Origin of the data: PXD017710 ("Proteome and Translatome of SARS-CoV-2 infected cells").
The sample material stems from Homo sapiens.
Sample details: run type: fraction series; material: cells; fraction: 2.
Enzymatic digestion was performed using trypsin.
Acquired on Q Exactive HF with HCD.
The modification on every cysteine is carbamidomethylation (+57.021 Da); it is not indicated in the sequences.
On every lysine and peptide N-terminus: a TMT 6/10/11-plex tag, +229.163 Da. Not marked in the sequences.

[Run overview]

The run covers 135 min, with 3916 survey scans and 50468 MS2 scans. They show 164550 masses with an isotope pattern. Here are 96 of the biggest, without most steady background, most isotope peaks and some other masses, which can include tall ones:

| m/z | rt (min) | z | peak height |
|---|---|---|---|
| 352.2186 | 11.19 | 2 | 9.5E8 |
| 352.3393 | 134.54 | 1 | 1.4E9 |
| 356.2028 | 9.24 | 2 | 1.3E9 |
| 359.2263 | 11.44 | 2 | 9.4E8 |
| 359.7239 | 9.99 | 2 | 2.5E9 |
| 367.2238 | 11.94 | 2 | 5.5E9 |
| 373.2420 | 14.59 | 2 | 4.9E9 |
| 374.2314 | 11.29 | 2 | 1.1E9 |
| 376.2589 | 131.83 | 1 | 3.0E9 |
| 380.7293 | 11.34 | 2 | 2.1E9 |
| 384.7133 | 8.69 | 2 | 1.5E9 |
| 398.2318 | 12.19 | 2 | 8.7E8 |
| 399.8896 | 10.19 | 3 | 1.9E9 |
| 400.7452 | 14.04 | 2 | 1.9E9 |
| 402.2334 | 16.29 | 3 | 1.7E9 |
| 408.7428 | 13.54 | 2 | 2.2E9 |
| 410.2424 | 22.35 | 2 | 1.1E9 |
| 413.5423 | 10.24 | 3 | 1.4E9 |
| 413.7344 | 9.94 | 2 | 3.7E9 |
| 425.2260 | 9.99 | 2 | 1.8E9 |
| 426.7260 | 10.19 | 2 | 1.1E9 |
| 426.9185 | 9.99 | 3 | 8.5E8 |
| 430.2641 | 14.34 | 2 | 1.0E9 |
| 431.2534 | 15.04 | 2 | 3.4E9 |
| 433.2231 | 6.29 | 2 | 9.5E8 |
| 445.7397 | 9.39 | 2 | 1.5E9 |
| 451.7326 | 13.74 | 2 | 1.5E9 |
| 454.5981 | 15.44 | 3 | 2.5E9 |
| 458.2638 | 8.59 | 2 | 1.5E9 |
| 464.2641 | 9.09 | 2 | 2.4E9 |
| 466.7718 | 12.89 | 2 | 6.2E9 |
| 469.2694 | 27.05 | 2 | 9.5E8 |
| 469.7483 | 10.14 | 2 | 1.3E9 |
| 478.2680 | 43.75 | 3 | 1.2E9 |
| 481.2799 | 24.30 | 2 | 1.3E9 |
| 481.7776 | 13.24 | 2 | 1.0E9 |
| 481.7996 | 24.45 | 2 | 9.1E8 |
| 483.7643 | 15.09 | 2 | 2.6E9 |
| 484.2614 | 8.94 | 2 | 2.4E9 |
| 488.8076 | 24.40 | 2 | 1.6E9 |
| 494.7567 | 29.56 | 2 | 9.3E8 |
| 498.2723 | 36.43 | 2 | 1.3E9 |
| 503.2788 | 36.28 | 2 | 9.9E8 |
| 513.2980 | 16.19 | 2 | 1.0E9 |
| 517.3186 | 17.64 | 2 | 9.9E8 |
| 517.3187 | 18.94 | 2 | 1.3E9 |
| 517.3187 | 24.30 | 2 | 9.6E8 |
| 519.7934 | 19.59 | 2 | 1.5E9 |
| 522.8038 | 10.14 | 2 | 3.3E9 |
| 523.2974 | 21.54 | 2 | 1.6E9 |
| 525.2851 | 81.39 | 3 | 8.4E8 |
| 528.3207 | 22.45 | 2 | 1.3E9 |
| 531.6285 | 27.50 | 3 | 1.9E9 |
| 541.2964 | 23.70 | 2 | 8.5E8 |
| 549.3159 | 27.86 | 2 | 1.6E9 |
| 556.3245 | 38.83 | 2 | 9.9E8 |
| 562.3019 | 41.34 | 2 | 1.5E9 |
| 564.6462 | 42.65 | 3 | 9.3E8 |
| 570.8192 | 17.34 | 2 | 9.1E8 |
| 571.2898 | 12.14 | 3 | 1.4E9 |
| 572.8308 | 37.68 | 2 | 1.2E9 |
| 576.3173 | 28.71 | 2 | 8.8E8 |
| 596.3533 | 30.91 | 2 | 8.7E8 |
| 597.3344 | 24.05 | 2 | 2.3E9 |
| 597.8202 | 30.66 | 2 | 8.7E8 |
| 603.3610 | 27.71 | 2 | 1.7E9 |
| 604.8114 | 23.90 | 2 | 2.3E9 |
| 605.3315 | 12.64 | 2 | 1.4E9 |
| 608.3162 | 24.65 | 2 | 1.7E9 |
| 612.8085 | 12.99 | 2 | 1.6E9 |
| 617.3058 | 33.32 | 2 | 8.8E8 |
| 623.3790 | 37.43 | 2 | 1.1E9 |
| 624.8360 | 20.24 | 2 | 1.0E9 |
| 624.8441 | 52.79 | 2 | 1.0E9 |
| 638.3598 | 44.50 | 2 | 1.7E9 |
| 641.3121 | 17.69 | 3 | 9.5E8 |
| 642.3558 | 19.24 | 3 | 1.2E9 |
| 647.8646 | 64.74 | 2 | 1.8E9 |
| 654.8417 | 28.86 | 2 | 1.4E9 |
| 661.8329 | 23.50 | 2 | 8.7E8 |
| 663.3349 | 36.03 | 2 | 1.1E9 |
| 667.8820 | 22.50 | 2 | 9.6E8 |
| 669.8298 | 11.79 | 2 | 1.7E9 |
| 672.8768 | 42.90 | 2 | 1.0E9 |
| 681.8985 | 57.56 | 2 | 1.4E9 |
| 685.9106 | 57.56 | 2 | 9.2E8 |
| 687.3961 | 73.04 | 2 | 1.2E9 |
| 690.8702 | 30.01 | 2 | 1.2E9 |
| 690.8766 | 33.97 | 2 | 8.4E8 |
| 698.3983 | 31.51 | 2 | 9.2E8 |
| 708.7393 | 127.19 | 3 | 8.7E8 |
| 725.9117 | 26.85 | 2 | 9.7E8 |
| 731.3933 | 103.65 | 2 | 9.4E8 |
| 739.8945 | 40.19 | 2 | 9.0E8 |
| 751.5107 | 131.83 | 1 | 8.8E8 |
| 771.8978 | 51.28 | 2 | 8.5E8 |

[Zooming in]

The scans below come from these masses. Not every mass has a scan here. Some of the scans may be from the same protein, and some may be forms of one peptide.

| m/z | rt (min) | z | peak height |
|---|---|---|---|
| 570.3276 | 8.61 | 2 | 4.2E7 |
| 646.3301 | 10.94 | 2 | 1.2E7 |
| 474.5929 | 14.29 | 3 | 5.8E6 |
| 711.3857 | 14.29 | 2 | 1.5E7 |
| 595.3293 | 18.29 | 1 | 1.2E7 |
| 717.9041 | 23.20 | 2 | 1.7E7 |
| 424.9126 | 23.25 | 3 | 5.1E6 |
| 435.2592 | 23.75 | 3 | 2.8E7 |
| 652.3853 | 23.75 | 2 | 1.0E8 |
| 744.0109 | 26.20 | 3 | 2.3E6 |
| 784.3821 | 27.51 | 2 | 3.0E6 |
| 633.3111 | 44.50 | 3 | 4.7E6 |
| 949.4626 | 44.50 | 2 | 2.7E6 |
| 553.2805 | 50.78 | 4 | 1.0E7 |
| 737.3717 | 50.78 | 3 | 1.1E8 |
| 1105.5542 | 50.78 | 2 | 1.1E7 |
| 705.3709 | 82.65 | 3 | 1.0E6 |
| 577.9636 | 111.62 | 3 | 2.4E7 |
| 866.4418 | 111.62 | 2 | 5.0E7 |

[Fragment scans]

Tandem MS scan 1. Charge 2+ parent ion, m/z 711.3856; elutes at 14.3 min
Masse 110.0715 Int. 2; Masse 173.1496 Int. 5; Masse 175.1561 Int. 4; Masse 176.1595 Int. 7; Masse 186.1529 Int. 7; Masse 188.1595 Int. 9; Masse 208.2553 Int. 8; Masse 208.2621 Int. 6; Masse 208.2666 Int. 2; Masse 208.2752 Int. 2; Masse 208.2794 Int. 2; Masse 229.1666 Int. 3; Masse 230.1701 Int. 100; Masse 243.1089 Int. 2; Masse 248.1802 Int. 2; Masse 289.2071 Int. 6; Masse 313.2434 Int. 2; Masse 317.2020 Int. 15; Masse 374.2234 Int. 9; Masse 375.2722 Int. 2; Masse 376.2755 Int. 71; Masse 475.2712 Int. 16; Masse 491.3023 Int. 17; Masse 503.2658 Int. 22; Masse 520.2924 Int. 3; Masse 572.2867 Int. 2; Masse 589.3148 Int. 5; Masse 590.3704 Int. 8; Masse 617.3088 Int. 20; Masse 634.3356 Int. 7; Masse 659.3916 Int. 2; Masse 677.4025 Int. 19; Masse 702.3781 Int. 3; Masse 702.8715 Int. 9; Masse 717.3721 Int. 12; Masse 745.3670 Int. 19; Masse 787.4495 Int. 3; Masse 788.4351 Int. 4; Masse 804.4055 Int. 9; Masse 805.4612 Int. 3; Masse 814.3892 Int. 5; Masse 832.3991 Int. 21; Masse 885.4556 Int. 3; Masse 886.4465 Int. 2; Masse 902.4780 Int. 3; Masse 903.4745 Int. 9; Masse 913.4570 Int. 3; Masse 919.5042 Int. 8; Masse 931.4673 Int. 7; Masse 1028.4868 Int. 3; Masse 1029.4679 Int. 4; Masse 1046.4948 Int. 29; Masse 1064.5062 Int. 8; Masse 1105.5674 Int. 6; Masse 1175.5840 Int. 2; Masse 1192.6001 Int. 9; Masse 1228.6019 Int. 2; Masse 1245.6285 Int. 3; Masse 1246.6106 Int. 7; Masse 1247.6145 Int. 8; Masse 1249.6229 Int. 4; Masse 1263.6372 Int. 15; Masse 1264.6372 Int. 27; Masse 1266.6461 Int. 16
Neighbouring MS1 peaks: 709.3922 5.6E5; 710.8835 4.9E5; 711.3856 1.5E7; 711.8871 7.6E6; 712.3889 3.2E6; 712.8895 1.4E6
Assigned peaks:
376.2755 → y_1
491.3023 → y_2
590.3704 → y_3
677.4025 → y_4
805.4612 → y_5
919.5042 → y_6
1105.5674 → y_8
317.2020 → b_1
374.2234 → b_2
503.2658 → b_3
617.3088 → b_4
745.3670 → b_5
832.3991 → b_6
931.4673 → b_7
1046.4948 → b_8
659.3916 → y_4-18
787.4495 → y_5-18
788.4351 → y_5-17
902.4780 → y_6-17
814.3892 → b_6-18
913.4570 → b_7-18
1028.4868 → b_8-18
1029.4679 → b_8-17
289.2071 → a_1
475.2712 → a_3
589.3148 → a_4
717.3721 → a_5
804.4055 → a_6
903.4745 → a_7
702.3781 → prec-18^2+
702.8715 → prec-17^2+
243.1089 → int(NQ)
230.1701 → cleaved tag
Ranking:
1. SGENQSVDK 0.99

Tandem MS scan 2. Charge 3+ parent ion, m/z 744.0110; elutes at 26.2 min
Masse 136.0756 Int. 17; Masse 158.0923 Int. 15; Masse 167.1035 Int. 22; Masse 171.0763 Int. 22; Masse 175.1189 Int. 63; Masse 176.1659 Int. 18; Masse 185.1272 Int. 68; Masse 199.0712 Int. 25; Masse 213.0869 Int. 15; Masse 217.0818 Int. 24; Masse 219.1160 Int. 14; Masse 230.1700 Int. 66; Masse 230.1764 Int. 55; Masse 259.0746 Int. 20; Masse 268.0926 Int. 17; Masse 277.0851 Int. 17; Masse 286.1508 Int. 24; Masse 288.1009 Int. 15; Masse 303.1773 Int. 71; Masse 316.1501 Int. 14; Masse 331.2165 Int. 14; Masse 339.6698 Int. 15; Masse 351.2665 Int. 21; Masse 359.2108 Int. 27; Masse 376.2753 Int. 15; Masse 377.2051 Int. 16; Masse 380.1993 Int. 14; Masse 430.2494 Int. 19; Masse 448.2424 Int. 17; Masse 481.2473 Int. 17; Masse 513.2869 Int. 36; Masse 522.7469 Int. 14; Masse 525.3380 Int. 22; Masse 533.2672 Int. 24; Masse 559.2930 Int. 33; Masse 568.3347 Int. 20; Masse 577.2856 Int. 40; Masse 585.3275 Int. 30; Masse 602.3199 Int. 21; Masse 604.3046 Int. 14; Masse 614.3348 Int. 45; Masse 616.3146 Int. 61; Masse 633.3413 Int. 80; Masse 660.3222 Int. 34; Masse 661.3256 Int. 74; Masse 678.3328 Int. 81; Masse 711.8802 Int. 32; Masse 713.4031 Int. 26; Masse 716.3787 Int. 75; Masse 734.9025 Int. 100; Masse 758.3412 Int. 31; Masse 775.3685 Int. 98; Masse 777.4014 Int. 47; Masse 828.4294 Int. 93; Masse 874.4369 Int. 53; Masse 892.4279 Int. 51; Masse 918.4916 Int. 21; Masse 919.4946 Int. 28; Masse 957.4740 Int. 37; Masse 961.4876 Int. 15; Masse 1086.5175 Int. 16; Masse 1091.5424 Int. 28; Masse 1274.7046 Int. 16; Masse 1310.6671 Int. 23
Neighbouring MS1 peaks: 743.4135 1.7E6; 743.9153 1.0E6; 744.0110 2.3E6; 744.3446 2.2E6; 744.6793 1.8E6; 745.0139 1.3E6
Assigned peaks:
175.1189 → y_1
303.1773 → y_2
533.2672 → y_4
604.3046 → y_5
661.3256 → y_6
775.3685 → y_7
874.4369 → y_8
377.2051 → b_1
448.2424 → b_2
577.2856 → b_3
678.3328 → b_4
777.4014 → b_5
892.4279 → b_6
158.0923 → y_1-17
286.1508 → y_2-17
758.3412 → y_7-17
957.4740 → y_9-64
1086.5175 → y_10-64
513.2869 → b_3-64
614.3348 → b_4-64
660.3222 → b_4-18
713.4031 → b_5-64
828.4294 → b_6-64
316.1501 → int(TVD)
230.1700 → cleaved tag
Ranking:
1. M[+15.9949]AETVDTSEM[+15.9949]VNGATEQR 0.99

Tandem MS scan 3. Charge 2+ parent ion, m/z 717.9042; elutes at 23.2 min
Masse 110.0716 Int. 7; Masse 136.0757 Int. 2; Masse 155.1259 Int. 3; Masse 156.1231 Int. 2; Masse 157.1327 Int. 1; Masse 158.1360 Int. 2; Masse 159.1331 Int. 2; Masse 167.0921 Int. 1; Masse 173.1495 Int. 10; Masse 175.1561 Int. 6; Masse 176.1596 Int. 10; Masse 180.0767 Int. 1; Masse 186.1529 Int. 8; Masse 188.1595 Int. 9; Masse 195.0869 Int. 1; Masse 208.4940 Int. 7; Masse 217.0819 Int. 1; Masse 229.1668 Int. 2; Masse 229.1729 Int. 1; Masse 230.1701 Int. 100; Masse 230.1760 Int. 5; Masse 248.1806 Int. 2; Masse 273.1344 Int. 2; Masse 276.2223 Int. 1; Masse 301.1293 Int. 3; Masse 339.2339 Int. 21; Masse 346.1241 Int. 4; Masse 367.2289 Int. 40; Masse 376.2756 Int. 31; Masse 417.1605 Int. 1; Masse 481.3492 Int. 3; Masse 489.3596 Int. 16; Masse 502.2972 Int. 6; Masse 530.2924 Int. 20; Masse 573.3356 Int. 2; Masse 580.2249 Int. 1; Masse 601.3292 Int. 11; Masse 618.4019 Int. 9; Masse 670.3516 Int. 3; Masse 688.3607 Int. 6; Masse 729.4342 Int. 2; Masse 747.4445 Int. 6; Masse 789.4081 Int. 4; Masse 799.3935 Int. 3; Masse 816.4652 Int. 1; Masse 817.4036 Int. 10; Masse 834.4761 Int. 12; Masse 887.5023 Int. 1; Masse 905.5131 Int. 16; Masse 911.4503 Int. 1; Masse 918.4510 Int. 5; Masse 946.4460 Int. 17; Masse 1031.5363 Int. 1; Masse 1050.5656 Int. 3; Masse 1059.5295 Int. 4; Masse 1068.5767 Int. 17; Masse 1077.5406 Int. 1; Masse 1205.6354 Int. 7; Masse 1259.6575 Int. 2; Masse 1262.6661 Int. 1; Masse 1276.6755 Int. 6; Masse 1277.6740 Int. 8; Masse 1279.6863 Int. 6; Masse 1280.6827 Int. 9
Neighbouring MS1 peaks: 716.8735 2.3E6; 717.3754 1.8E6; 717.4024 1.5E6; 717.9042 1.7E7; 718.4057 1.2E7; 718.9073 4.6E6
Assigned peaks:
376.2756 → y_1
489.3596 → y_2
618.4019 → y_3
747.4445 → y_4
834.4761 → y_5
905.5131 → y_6
1068.5767 → y_7
367.2289 → b_1
530.2924 → b_2
601.3292 → b_3
688.3607 → b_4
817.4036 → b_5
946.4460 → b_6
1059.5295 → b_7
729.4342 → y_4-18
816.4652 → y_5-18
887.5023 → y_6-18
1050.5656 → y_7-18
670.3516 → b_4-18
799.3935 → b_5-18
339.2339 → a_1
502.2972 → a_2
573.3356 → a_3
789.4081 → a_5
918.4510 → a_6
1031.5363 → a_7
217.0819 → int(SE)
346.1241 → int(SEE)
417.1605 → int(ASEE)
110.0716 → immonium H
136.0757 → immonium Y
230.1701 → cleaved tag
Ranking:
1. HYASEEIK 0.99

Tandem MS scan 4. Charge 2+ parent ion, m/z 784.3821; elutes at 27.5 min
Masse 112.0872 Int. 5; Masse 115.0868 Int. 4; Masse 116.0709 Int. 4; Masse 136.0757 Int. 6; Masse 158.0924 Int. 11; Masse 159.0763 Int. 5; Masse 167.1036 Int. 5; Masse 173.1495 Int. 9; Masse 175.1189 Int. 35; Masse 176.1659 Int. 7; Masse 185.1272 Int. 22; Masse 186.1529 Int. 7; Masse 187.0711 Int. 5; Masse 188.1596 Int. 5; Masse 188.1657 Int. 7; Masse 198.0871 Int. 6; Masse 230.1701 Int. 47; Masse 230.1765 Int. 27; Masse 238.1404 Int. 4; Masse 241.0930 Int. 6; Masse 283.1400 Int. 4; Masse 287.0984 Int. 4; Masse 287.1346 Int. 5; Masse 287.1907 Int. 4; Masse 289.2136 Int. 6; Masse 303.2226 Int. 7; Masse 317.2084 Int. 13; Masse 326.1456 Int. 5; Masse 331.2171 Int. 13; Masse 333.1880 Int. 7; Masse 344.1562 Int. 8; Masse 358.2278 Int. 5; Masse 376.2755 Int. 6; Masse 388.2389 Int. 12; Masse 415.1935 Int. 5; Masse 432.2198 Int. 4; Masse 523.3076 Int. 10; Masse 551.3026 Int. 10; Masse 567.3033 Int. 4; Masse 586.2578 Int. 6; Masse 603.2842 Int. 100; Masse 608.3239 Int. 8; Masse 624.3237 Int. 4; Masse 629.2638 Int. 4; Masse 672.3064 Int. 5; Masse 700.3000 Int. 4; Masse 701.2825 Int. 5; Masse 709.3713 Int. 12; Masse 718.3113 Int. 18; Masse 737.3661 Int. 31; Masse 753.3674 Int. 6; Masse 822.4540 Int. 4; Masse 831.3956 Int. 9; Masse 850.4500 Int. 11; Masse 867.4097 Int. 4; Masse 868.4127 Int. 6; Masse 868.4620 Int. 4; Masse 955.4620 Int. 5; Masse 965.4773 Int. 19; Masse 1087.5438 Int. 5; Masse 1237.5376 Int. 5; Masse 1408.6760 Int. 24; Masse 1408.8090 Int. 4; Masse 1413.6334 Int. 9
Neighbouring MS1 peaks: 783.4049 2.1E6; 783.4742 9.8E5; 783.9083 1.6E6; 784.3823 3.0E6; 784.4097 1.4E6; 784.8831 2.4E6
Assigned peaks:
175.1189 → y_1
432.2198 → y_4
603.2842 → y_6
718.3113 → y_7
831.3956 → y_8
1237.5376 → y_12
331.2171 → b_1
388.2389 → b_2
551.3026 → b_3
608.3239 → b_4
737.3661 → b_5
850.4500 → b_6
965.4773 → b_7
158.0924 → y_1-17
287.1346 → y_2-17
344.1562 → y_3-17
415.1935 → y_4-17
586.2578 → y_6-17
700.3000 → y_7-18
701.2825 → y_7-17
303.2226 → a_1
523.3076 → a_3
709.3713 → a_5
822.4540 → a_6
159.0763 → int(GE-28)
187.0711 → int(GE)
287.0984 → int(N[+0.9840]GN)
112.0872 → immonium R-17
136.0757 → immonium Y
230.1701 → cleaved tag
Ranking:
1. TGYGELN[+0.9840]GNAGER 0.99

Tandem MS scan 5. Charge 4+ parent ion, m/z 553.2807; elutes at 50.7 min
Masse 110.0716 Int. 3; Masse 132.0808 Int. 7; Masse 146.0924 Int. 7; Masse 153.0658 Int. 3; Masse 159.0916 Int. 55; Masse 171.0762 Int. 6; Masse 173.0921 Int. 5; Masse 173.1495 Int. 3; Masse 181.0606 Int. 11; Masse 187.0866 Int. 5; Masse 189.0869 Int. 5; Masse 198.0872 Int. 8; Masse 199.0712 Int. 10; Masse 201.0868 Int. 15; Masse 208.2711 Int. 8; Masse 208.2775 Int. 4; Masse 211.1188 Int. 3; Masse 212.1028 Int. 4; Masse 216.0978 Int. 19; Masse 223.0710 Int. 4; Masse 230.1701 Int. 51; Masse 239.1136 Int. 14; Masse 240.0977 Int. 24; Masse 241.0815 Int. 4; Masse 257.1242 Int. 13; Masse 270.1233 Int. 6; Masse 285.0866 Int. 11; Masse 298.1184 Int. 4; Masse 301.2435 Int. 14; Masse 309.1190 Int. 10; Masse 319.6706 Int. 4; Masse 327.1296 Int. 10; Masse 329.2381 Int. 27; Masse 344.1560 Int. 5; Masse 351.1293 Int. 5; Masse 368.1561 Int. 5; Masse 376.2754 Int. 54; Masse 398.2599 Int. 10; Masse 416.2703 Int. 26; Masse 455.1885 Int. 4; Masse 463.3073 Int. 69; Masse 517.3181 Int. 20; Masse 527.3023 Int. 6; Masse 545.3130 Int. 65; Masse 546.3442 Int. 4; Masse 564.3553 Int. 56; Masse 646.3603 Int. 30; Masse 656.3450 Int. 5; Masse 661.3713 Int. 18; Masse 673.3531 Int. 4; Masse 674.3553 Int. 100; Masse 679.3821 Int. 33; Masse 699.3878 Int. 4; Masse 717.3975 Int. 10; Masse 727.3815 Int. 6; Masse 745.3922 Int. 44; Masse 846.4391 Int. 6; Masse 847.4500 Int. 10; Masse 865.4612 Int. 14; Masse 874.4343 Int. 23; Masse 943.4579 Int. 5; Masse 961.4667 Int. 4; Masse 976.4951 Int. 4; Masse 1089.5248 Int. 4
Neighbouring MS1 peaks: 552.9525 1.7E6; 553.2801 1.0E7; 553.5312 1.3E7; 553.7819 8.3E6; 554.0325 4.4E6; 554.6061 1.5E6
Assigned peaks:
376.2754 → y_1
463.3073 → y_2
564.3553 → y_3
679.3821 → y_4
865.4612 → y_5
329.2381 → b_1
416.2703 → b_2
545.3130 → b_3
674.3553 → b_4
745.3922 → b_5
874.4343 → b_6
961.4667 → b_7
1089.5248 → b_8
546.3442 → y_3-18
661.3713 → y_4-18
847.4500 → y_5-18
976.4951 → y_6-17
398.2599 → b_2-18
527.3023 → b_3-18
656.3450 → b_4-18
727.3815 → b_5-18
943.4579 → b_7-18
301.2435 → a_1
517.3181 → a_3
646.3603 → a_4
717.3975 → a_5
846.4391 → a_6
171.0762 → int(TS-18)
173.0921 → int(EA-28)
189.0869 → int(TS)
198.0872 → int(SQ-18)
201.0868 → int(EA)
216.0978 → int(SQ)
257.1242 → int(QQ)
344.1560 → int(SQQ)
159.0916 → immonium W
230.1701 → cleaved tag
Ranking:
1. VSEEAESQQQWDTSK 0.99

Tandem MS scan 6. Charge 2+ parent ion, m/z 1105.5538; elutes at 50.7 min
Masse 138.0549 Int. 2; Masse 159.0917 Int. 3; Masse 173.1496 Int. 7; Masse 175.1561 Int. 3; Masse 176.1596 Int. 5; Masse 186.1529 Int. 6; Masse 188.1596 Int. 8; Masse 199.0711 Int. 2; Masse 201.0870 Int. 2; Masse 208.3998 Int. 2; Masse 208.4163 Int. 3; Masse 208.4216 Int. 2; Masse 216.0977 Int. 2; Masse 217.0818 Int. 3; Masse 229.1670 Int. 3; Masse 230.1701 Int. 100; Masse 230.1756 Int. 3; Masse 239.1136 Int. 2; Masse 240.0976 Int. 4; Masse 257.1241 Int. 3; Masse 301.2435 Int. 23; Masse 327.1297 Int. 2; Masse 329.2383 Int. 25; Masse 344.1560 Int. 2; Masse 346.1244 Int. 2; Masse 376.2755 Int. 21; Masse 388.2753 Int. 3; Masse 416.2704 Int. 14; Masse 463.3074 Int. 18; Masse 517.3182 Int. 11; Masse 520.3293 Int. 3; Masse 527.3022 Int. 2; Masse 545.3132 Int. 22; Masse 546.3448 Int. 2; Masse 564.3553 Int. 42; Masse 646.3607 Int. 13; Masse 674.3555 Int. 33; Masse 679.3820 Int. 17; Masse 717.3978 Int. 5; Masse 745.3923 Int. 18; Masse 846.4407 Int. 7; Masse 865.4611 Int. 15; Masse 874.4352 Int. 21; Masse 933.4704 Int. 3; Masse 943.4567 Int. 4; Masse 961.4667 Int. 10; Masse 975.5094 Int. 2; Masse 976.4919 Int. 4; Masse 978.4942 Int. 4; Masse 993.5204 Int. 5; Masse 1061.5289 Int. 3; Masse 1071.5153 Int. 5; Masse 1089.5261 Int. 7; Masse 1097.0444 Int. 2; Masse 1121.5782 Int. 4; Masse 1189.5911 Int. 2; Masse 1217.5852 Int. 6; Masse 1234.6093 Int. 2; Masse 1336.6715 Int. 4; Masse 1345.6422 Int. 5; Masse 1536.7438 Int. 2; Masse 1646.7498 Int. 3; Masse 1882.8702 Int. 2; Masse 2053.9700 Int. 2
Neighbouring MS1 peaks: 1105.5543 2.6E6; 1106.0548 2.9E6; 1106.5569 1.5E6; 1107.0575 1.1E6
Same neutral mass as scan 5, at another charge and at about the same time. Recurring here: that scan's b_6, b_7, b_8, y_1, y_2, y_3, y_4 and y_5.
Assigned peaks:
376.2755 → y_1
463.3074 → y_2
564.3553 → y_3
679.3820 → y_4
865.4611 → y_5
993.5204 → y_6
1121.5782 → y_7
1336.6715 → y_9
1536.7438 → y_11
329.2383 → b_1
416.2704 → b_2
545.3132 → b_3
674.3555 → b_4
745.3923 → b_5
874.4352 → b_6
961.4667 → b_7
1089.5261 → b_8
1217.5852 → b_9
1345.6422 → b_10
1646.7498 → b_12
546.3448 → y_3-18
975.5094 → y_6-18
976.4919 → y_6-17
527.3022 → b_3-18
943.4567 → b_7-18
1071.5153 → b_8-18
301.2435 → a_1
388.2753 → a_2
517.3182 → a_3
646.3607 → a_4
717.3978 → a_5
846.4407 → a_6
933.4704 → a_7
1061.5289 → a_8
1189.5911 → a_9
1097.0444 → prec-17^2+
199.0711 → int(SE-18)
201.0870 → int(EA)
216.0977 → int(SQ)
217.0818 → int(SE)
257.1241 → int(QQ)
344.1560 → int(SQQ)
346.1244 → int(SEE)
159.0917 → immonium W
230.1701 → cleaved tag
Ranking:
1. VSEEAESQQQWDTSK 0.99

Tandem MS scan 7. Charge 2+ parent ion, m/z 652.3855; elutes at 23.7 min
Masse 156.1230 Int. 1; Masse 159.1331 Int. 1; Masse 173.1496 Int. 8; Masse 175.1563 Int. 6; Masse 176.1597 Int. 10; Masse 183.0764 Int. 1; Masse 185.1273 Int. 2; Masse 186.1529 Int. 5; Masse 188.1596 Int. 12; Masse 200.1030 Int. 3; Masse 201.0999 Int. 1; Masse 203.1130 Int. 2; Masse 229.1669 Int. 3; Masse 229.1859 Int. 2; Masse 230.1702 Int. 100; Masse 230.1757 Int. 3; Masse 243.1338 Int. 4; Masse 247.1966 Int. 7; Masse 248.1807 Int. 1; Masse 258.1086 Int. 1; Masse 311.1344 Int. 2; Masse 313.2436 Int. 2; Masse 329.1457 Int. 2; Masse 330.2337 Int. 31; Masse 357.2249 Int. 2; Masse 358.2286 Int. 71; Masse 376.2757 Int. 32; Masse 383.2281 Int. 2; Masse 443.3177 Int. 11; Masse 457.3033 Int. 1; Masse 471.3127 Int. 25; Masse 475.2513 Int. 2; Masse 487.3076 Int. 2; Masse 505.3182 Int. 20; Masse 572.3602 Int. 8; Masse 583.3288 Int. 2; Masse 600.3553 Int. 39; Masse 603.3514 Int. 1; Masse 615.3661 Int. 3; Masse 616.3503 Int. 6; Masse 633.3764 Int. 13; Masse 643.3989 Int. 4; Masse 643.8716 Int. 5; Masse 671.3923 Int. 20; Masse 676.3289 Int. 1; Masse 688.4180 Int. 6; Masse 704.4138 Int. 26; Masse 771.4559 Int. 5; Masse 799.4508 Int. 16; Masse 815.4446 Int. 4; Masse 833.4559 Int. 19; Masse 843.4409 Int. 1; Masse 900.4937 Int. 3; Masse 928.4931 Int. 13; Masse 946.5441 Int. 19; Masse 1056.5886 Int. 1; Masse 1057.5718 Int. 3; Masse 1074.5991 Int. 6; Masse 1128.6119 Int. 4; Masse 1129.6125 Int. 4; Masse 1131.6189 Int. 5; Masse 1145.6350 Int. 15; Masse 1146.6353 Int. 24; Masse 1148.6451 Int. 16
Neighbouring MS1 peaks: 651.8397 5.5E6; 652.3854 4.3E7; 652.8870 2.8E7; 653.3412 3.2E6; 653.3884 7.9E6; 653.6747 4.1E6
Assigned peaks:
376.2757 → y_1
505.3182 → y_2
633.3764 → y_3
704.4138 → y_4
833.4559 → y_5
946.5441 → y_6
358.2286 → b_1
471.3127 → b_2
600.3553 → b_3
671.3923 → b_4
799.4508 → b_5
928.4931 → b_6
487.3076 → y_2-18
615.3661 → y_3-18
616.3503 → y_3-17
815.4446 → y_5-18
583.3288 → b_3-17
330.2337 → a_1
443.3177 → a_2
572.3602 → a_3
643.3989 → a_4
771.4559 → a_5
900.4937 → a_6
643.8716 → prec-17^2+
200.1030 → int(AQ)
243.1338 → int(IE)
258.1086 → int(QE)
311.1344 → int(EAQ-18)
329.1457 → int(EAQ)
230.1702 → cleaved tag
Ranking:
1. QIEAQEK 0.99

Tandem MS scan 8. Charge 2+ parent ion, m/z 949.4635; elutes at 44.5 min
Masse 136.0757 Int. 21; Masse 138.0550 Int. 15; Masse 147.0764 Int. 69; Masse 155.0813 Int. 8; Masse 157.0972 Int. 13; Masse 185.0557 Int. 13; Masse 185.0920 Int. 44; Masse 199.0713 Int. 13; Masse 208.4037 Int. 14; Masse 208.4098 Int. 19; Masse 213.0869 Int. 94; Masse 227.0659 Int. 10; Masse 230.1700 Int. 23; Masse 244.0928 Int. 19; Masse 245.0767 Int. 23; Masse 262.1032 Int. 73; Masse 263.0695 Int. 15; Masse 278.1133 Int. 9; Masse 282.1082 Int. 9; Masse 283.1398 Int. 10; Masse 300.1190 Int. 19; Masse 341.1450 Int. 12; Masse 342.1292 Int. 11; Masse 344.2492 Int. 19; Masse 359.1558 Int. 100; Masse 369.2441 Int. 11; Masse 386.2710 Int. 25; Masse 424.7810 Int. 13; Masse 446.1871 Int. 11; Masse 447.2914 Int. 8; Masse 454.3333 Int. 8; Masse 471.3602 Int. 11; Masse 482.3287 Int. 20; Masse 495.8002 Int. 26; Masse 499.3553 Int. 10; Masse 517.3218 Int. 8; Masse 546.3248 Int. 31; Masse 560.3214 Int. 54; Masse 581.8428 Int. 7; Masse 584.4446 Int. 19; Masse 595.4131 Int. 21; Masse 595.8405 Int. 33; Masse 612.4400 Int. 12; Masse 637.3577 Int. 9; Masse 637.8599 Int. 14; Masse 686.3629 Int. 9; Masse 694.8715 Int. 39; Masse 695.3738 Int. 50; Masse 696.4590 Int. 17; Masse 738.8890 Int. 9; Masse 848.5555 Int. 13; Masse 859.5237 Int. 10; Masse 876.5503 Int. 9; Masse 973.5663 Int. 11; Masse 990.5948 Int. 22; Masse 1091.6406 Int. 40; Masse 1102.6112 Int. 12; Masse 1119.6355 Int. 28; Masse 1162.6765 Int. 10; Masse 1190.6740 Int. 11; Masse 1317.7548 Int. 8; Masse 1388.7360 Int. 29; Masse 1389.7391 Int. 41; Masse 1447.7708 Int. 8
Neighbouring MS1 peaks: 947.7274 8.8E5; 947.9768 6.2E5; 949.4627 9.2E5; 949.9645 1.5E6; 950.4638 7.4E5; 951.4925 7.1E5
Assigned peaks:
147.0764 → y_1
262.1032 → y_2
359.1558 → y_3
446.1871 → y_4
386.2710 → b_1
499.3553 → b_2
612.4400 → b_3
876.5503 → b_5
990.5948 → b_6
1119.6355 → b_7
560.3214 → b_7^2+
1190.6740 → b_8
595.8405 → b_8^2+
244.0928 → y_2-18
245.0767 → y_2-17
341.1450 → y_3-18
342.1292 → y_3-17
482.3287 → b_2-17
595.4131 → b_3-17
696.4590 → b_4-17
859.5237 → b_5-17
973.5663 → b_6-17
1102.6112 → b_7-17
1388.7360 → b_10-64
471.3602 → a_2
584.4446 → a_3
848.5555 → a_5
1091.6406 → a_7
1162.6765 → a_8
157.0972 → int(SP-28)
185.0920 → int(SP)
213.0869 → int(PD)
263.0695 → int(M[+15.9949]D)
278.1133 → int(YN)
282.1082 → int(DSP-18)
300.1190 → int(DSP)
136.0757 → immonium Y
230.1700 → cleaved tag
1389.7391 → b_10-64 13C
Ranking:
1. RIITYNEAM[+15.9949]DSPDQ 0.99

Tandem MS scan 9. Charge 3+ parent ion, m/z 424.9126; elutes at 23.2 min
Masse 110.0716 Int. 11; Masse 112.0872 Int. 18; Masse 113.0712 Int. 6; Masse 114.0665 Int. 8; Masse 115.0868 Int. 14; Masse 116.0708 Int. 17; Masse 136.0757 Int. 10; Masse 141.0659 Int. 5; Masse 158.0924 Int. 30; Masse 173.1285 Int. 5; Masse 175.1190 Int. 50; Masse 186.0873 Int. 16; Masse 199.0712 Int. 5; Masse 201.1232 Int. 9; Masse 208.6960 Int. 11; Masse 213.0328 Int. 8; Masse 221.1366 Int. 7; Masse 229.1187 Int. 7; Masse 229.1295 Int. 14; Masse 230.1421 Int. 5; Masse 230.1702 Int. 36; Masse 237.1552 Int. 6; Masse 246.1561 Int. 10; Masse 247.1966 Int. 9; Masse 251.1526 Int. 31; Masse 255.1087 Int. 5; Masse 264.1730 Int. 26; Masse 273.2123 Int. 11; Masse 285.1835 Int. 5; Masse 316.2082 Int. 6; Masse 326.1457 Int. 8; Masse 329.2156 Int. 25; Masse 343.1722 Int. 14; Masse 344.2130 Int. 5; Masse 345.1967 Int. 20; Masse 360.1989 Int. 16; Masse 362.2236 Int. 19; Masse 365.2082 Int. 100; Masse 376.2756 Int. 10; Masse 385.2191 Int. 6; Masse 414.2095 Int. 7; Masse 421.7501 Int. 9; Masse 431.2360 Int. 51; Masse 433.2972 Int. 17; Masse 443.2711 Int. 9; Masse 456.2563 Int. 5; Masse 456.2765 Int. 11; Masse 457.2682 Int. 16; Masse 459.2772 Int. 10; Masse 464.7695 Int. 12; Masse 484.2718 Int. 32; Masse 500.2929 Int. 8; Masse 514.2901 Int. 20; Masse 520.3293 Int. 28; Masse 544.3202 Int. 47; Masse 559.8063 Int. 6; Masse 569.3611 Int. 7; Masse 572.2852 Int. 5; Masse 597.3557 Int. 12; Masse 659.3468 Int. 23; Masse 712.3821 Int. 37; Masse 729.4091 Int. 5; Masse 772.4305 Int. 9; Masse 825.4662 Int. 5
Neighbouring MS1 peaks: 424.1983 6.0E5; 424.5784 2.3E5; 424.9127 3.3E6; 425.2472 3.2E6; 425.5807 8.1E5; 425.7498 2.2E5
Assigned peaks:
175.1190 → y_1
246.1561 → y_2
360.1989 → y_3
431.2360 → y_4
544.3202 → y_5
659.3468 → y_6
772.4305 → y_7
464.7695 → y_8^2+
345.1967 → b_1
251.1526 → b_2^2+
729.4091 → b_4
365.2082 → b_4^2+
421.7501 → b_5^2+
457.2682 → b_6^2+
514.2901 → b_7^2+
158.0924 → y_1-17
229.1295 → y_2-17
343.1722 → y_3-17
414.2095 → y_4-17
456.2563 → y_8-17^2+
484.2718 → b_2-17
597.3557 → b_3-17
712.3821 → b_4-17
825.4662 → b_5-17
186.0873 → int(AN)
201.1232 → int(ID-28)
229.1187 → int(ID)
385.2191 → int(RID)
112.0872 → immonium R-17
230.1702 → cleaved tag
Ranking:
1. DRIDIANAR 0.99

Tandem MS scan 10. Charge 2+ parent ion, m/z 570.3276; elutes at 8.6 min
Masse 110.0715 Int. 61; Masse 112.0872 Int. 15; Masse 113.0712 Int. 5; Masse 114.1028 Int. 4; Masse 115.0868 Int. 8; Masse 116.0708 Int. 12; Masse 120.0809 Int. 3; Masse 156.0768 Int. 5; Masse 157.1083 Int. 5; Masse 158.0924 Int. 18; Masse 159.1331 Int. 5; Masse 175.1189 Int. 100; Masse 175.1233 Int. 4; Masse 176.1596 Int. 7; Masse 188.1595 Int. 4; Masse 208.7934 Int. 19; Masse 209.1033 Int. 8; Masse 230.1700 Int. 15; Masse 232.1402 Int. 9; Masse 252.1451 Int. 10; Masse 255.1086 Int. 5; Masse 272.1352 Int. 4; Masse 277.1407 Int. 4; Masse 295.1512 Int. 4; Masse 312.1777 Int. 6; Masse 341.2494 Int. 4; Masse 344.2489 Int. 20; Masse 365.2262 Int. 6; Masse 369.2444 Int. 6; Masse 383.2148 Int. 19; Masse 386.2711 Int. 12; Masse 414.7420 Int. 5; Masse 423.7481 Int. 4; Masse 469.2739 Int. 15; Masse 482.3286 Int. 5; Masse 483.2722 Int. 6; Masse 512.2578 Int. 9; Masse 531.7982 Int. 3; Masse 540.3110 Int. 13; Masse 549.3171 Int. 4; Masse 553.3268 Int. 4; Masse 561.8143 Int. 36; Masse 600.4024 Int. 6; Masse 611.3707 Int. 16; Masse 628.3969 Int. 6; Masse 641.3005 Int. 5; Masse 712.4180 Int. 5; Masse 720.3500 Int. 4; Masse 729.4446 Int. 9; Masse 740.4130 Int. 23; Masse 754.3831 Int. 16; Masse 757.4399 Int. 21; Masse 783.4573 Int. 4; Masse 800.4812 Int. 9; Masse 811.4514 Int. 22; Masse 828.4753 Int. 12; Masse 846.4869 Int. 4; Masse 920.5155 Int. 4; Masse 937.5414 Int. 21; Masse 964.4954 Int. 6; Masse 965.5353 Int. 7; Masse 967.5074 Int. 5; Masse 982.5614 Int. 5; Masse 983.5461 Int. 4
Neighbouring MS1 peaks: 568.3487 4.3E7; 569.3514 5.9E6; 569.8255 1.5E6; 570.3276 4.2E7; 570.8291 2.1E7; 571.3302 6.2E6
Assigned peaks:
175.1189 → y_1
312.1777 → y_2
383.2148 → y_3
512.2578 → y_4
641.3005 → y_5
754.3831 → y_6
386.2711 → b_1
628.3969 → b_3
757.4399 → b_4
828.4753 → b_5
414.7420 → b_5^2+
965.5353 → b_6
483.2722 → b_6^2+
157.1083 → y_1-18
158.0924 → y_1-17
295.1512 → y_2-17
482.3286 → b_2-17
611.3707 → b_3-17
740.4130 → b_4-17
811.4514 → b_5-17
600.4024 → a_3
729.4446 → a_4
800.4812 → a_5
937.5414 → a_6
561.8143 → prec-17^2+
209.1033 → int(AH)
110.0715 → immonium H
112.0872 → immonium R-17
230.1700 → cleaved tag
Ranking:
1. RLEEAHR 0.99

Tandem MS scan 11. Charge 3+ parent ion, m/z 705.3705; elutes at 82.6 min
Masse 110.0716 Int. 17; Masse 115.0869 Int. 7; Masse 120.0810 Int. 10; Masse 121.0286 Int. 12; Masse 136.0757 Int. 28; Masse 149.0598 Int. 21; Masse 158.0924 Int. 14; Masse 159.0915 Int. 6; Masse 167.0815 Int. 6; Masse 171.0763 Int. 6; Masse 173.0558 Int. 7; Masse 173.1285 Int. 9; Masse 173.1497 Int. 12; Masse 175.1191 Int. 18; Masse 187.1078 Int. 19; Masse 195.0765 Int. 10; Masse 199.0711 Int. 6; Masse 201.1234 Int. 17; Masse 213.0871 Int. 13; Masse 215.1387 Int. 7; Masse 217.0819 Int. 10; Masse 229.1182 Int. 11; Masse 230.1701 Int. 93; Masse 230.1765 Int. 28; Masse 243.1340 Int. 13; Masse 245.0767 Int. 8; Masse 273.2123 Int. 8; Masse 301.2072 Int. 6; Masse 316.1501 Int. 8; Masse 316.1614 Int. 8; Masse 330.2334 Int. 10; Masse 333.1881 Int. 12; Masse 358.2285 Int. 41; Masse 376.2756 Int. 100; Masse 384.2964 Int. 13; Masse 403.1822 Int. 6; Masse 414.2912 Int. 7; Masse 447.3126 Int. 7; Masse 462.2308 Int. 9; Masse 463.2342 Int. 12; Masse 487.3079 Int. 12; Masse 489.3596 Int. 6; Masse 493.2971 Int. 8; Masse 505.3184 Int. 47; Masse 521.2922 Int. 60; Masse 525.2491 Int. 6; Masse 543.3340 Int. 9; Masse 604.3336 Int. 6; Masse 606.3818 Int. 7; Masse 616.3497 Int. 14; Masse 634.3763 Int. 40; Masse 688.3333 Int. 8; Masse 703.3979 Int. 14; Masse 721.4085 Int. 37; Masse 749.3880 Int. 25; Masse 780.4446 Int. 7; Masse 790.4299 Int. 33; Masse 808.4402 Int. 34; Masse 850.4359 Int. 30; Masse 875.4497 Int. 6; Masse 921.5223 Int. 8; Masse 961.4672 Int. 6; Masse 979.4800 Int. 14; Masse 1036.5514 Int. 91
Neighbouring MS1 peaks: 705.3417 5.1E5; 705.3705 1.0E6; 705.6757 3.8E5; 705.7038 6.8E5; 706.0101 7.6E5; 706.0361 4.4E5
Assigned peaks:
376.2756 → y_1
505.3184 → y_2
749.3880 → y_4
850.4359 → y_5
979.4800 → y_6
358.2285 → b_1
521.2922 → b_2
634.3763 → b_3
721.4085 → b_4
808.4402 → b_5
921.5223 → b_6
1036.5514 → b_7
487.3079 → y_2-18
616.3497 → y_3-18
961.4672 → y_6-18
703.3979 → b_4-18
790.4299 → b_5-18
330.2334 → a_1
493.2971 → a_2
606.3818 → a_3
780.4446 → a_5
173.1285 → int(LS-28)
199.0711 → int(TD-18)
201.1234 → int(LS)
217.0819 → int(TD)
229.1182 → int(LD)
245.0767 → int(DE)
316.1501 → int(SLD)
403.1822 → int(SSLD)
136.0757 → immonium Y
230.1701 → cleaved tag
Ranking:
1. QYLSSLDVETDEEK 0.99

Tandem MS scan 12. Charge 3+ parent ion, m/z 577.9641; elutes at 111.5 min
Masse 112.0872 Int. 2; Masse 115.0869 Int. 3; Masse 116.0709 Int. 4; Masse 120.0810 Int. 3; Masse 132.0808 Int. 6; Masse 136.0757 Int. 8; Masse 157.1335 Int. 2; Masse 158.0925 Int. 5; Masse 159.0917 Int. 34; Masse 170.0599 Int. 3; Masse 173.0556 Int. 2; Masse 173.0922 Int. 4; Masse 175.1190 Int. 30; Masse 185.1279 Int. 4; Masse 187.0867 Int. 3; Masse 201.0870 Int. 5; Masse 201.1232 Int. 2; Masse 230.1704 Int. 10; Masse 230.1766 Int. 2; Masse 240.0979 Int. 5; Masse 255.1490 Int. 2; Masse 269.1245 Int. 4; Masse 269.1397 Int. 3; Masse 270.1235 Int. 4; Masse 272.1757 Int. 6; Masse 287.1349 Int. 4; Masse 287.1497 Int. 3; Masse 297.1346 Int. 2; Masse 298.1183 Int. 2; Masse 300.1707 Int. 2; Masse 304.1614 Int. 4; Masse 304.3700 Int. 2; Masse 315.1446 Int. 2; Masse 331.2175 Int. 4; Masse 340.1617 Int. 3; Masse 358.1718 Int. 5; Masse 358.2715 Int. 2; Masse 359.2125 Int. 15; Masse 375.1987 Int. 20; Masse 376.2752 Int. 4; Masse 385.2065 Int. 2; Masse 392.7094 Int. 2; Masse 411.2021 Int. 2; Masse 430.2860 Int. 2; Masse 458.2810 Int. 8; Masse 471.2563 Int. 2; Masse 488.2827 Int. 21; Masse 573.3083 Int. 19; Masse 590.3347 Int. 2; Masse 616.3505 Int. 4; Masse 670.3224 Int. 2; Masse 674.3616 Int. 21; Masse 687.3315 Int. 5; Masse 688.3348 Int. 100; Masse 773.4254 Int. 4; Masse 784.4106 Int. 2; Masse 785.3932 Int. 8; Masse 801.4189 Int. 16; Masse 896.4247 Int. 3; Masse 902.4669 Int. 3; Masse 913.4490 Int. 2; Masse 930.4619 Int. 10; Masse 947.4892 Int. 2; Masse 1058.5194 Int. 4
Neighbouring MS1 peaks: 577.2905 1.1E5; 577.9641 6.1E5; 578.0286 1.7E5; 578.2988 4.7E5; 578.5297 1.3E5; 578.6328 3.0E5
Assigned peaks:
175.1190 → y_1
304.1614 → y_2
375.1987 → y_3
488.2827 → y_4
674.3616 → y_5
687.3315 → y_11^2+
359.2125 → b_1
458.2810 → b_2
573.3083 → b_3
688.3348 → b_4
801.4189 → b_5
930.4619 → b_6
1058.5194 → b_7
158.0925 → y_1-17
287.1349 → y_2-17
358.1718 → y_3-17
471.2563 → y_4-17
784.4106 → y_6-18
785.3932 → y_6-17
392.7094 → y_6-18^2+
913.4490 → y_7-18
670.3224 → b_4-18
331.2175 → a_1
430.2860 → a_2
773.4254 → a_5
902.4669 → a_6
157.1335 → int(IA-28)
173.0922 → int(AE-28)
185.1279 → int(IA)
201.0870 → int(AE)
272.1757 → int(WI-28)
287.1497 → int(QW-28)
300.1707 → int(WI)
315.1446 → int(QW)
112.0872 → immonium R-17
159.0917 → immonium W
230.1704 → cleaved tag
Ranking:
1. EVDDLEQWIAER 0.99

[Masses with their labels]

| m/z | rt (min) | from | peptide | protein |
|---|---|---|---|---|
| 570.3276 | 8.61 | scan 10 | RLEEAHR | SPTBN1 |
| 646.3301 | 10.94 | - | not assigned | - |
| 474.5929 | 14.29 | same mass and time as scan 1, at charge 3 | SGENQSVDK | NUFIP2 |
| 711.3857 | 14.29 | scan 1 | SGENQSVDK | NUFIP2 |
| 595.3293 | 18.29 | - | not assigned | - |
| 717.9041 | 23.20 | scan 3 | HYASEEIK | SPTBN1 |
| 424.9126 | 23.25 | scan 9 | DRIDIANAR | SNAP23 |
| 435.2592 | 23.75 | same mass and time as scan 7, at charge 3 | QIEAQEK | SPTBN1 |
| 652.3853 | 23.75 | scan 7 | QIEAQEK | SPTBN1 |
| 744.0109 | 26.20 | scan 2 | M[+15.9949]AETVDTSEM[+15.9949]VNGATEQR | SPTBN1 |
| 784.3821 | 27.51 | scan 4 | TGYGELN[+0.9840]GNAGER | NUFIP2 |
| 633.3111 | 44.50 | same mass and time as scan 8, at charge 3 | RIITYNEAM[+15.9949]DSPDQ | NUFIP2 |
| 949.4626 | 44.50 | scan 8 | RIITYNEAM[+15.9949]DSPDQ | NUFIP2 |
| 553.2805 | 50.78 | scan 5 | VSEEAESQQQWDTSK | SPTBN1 |
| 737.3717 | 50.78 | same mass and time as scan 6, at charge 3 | VSEEAESQQQWDTSK | SPTBN1 |
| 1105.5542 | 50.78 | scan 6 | VSEEAESQQQWDTSK | SPTBN1 |
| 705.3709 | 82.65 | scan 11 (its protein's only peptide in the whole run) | QYLSSLDVETDEEK | RAPGEF6 (rests on one peptide) |
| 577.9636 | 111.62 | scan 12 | EVDDLEQWIAER | SPTBN1 |
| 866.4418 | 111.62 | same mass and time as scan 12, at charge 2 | EVDDLEQWIAER | SPTBN1 |

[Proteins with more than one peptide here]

- Scans 1, 4 and 8: 3 peptides of FMR1-interacting protein NUFIP2 (NUFIP2, Q7Z417). These scans cover residues 92-104, 172-180 and 682-695 of its 695 residues.
- Scans 2, 3, 5, 6, 7, 10 and 12: 6 peptides of Spectrin beta chain, non-erythrocytic 1 (SPTBN1, Q01082). These scans cover residues 1587-1593, 1706-1717, 1933-1939, 1982-1989, 2109-2123 and 2141-2158 of its 2364 residues.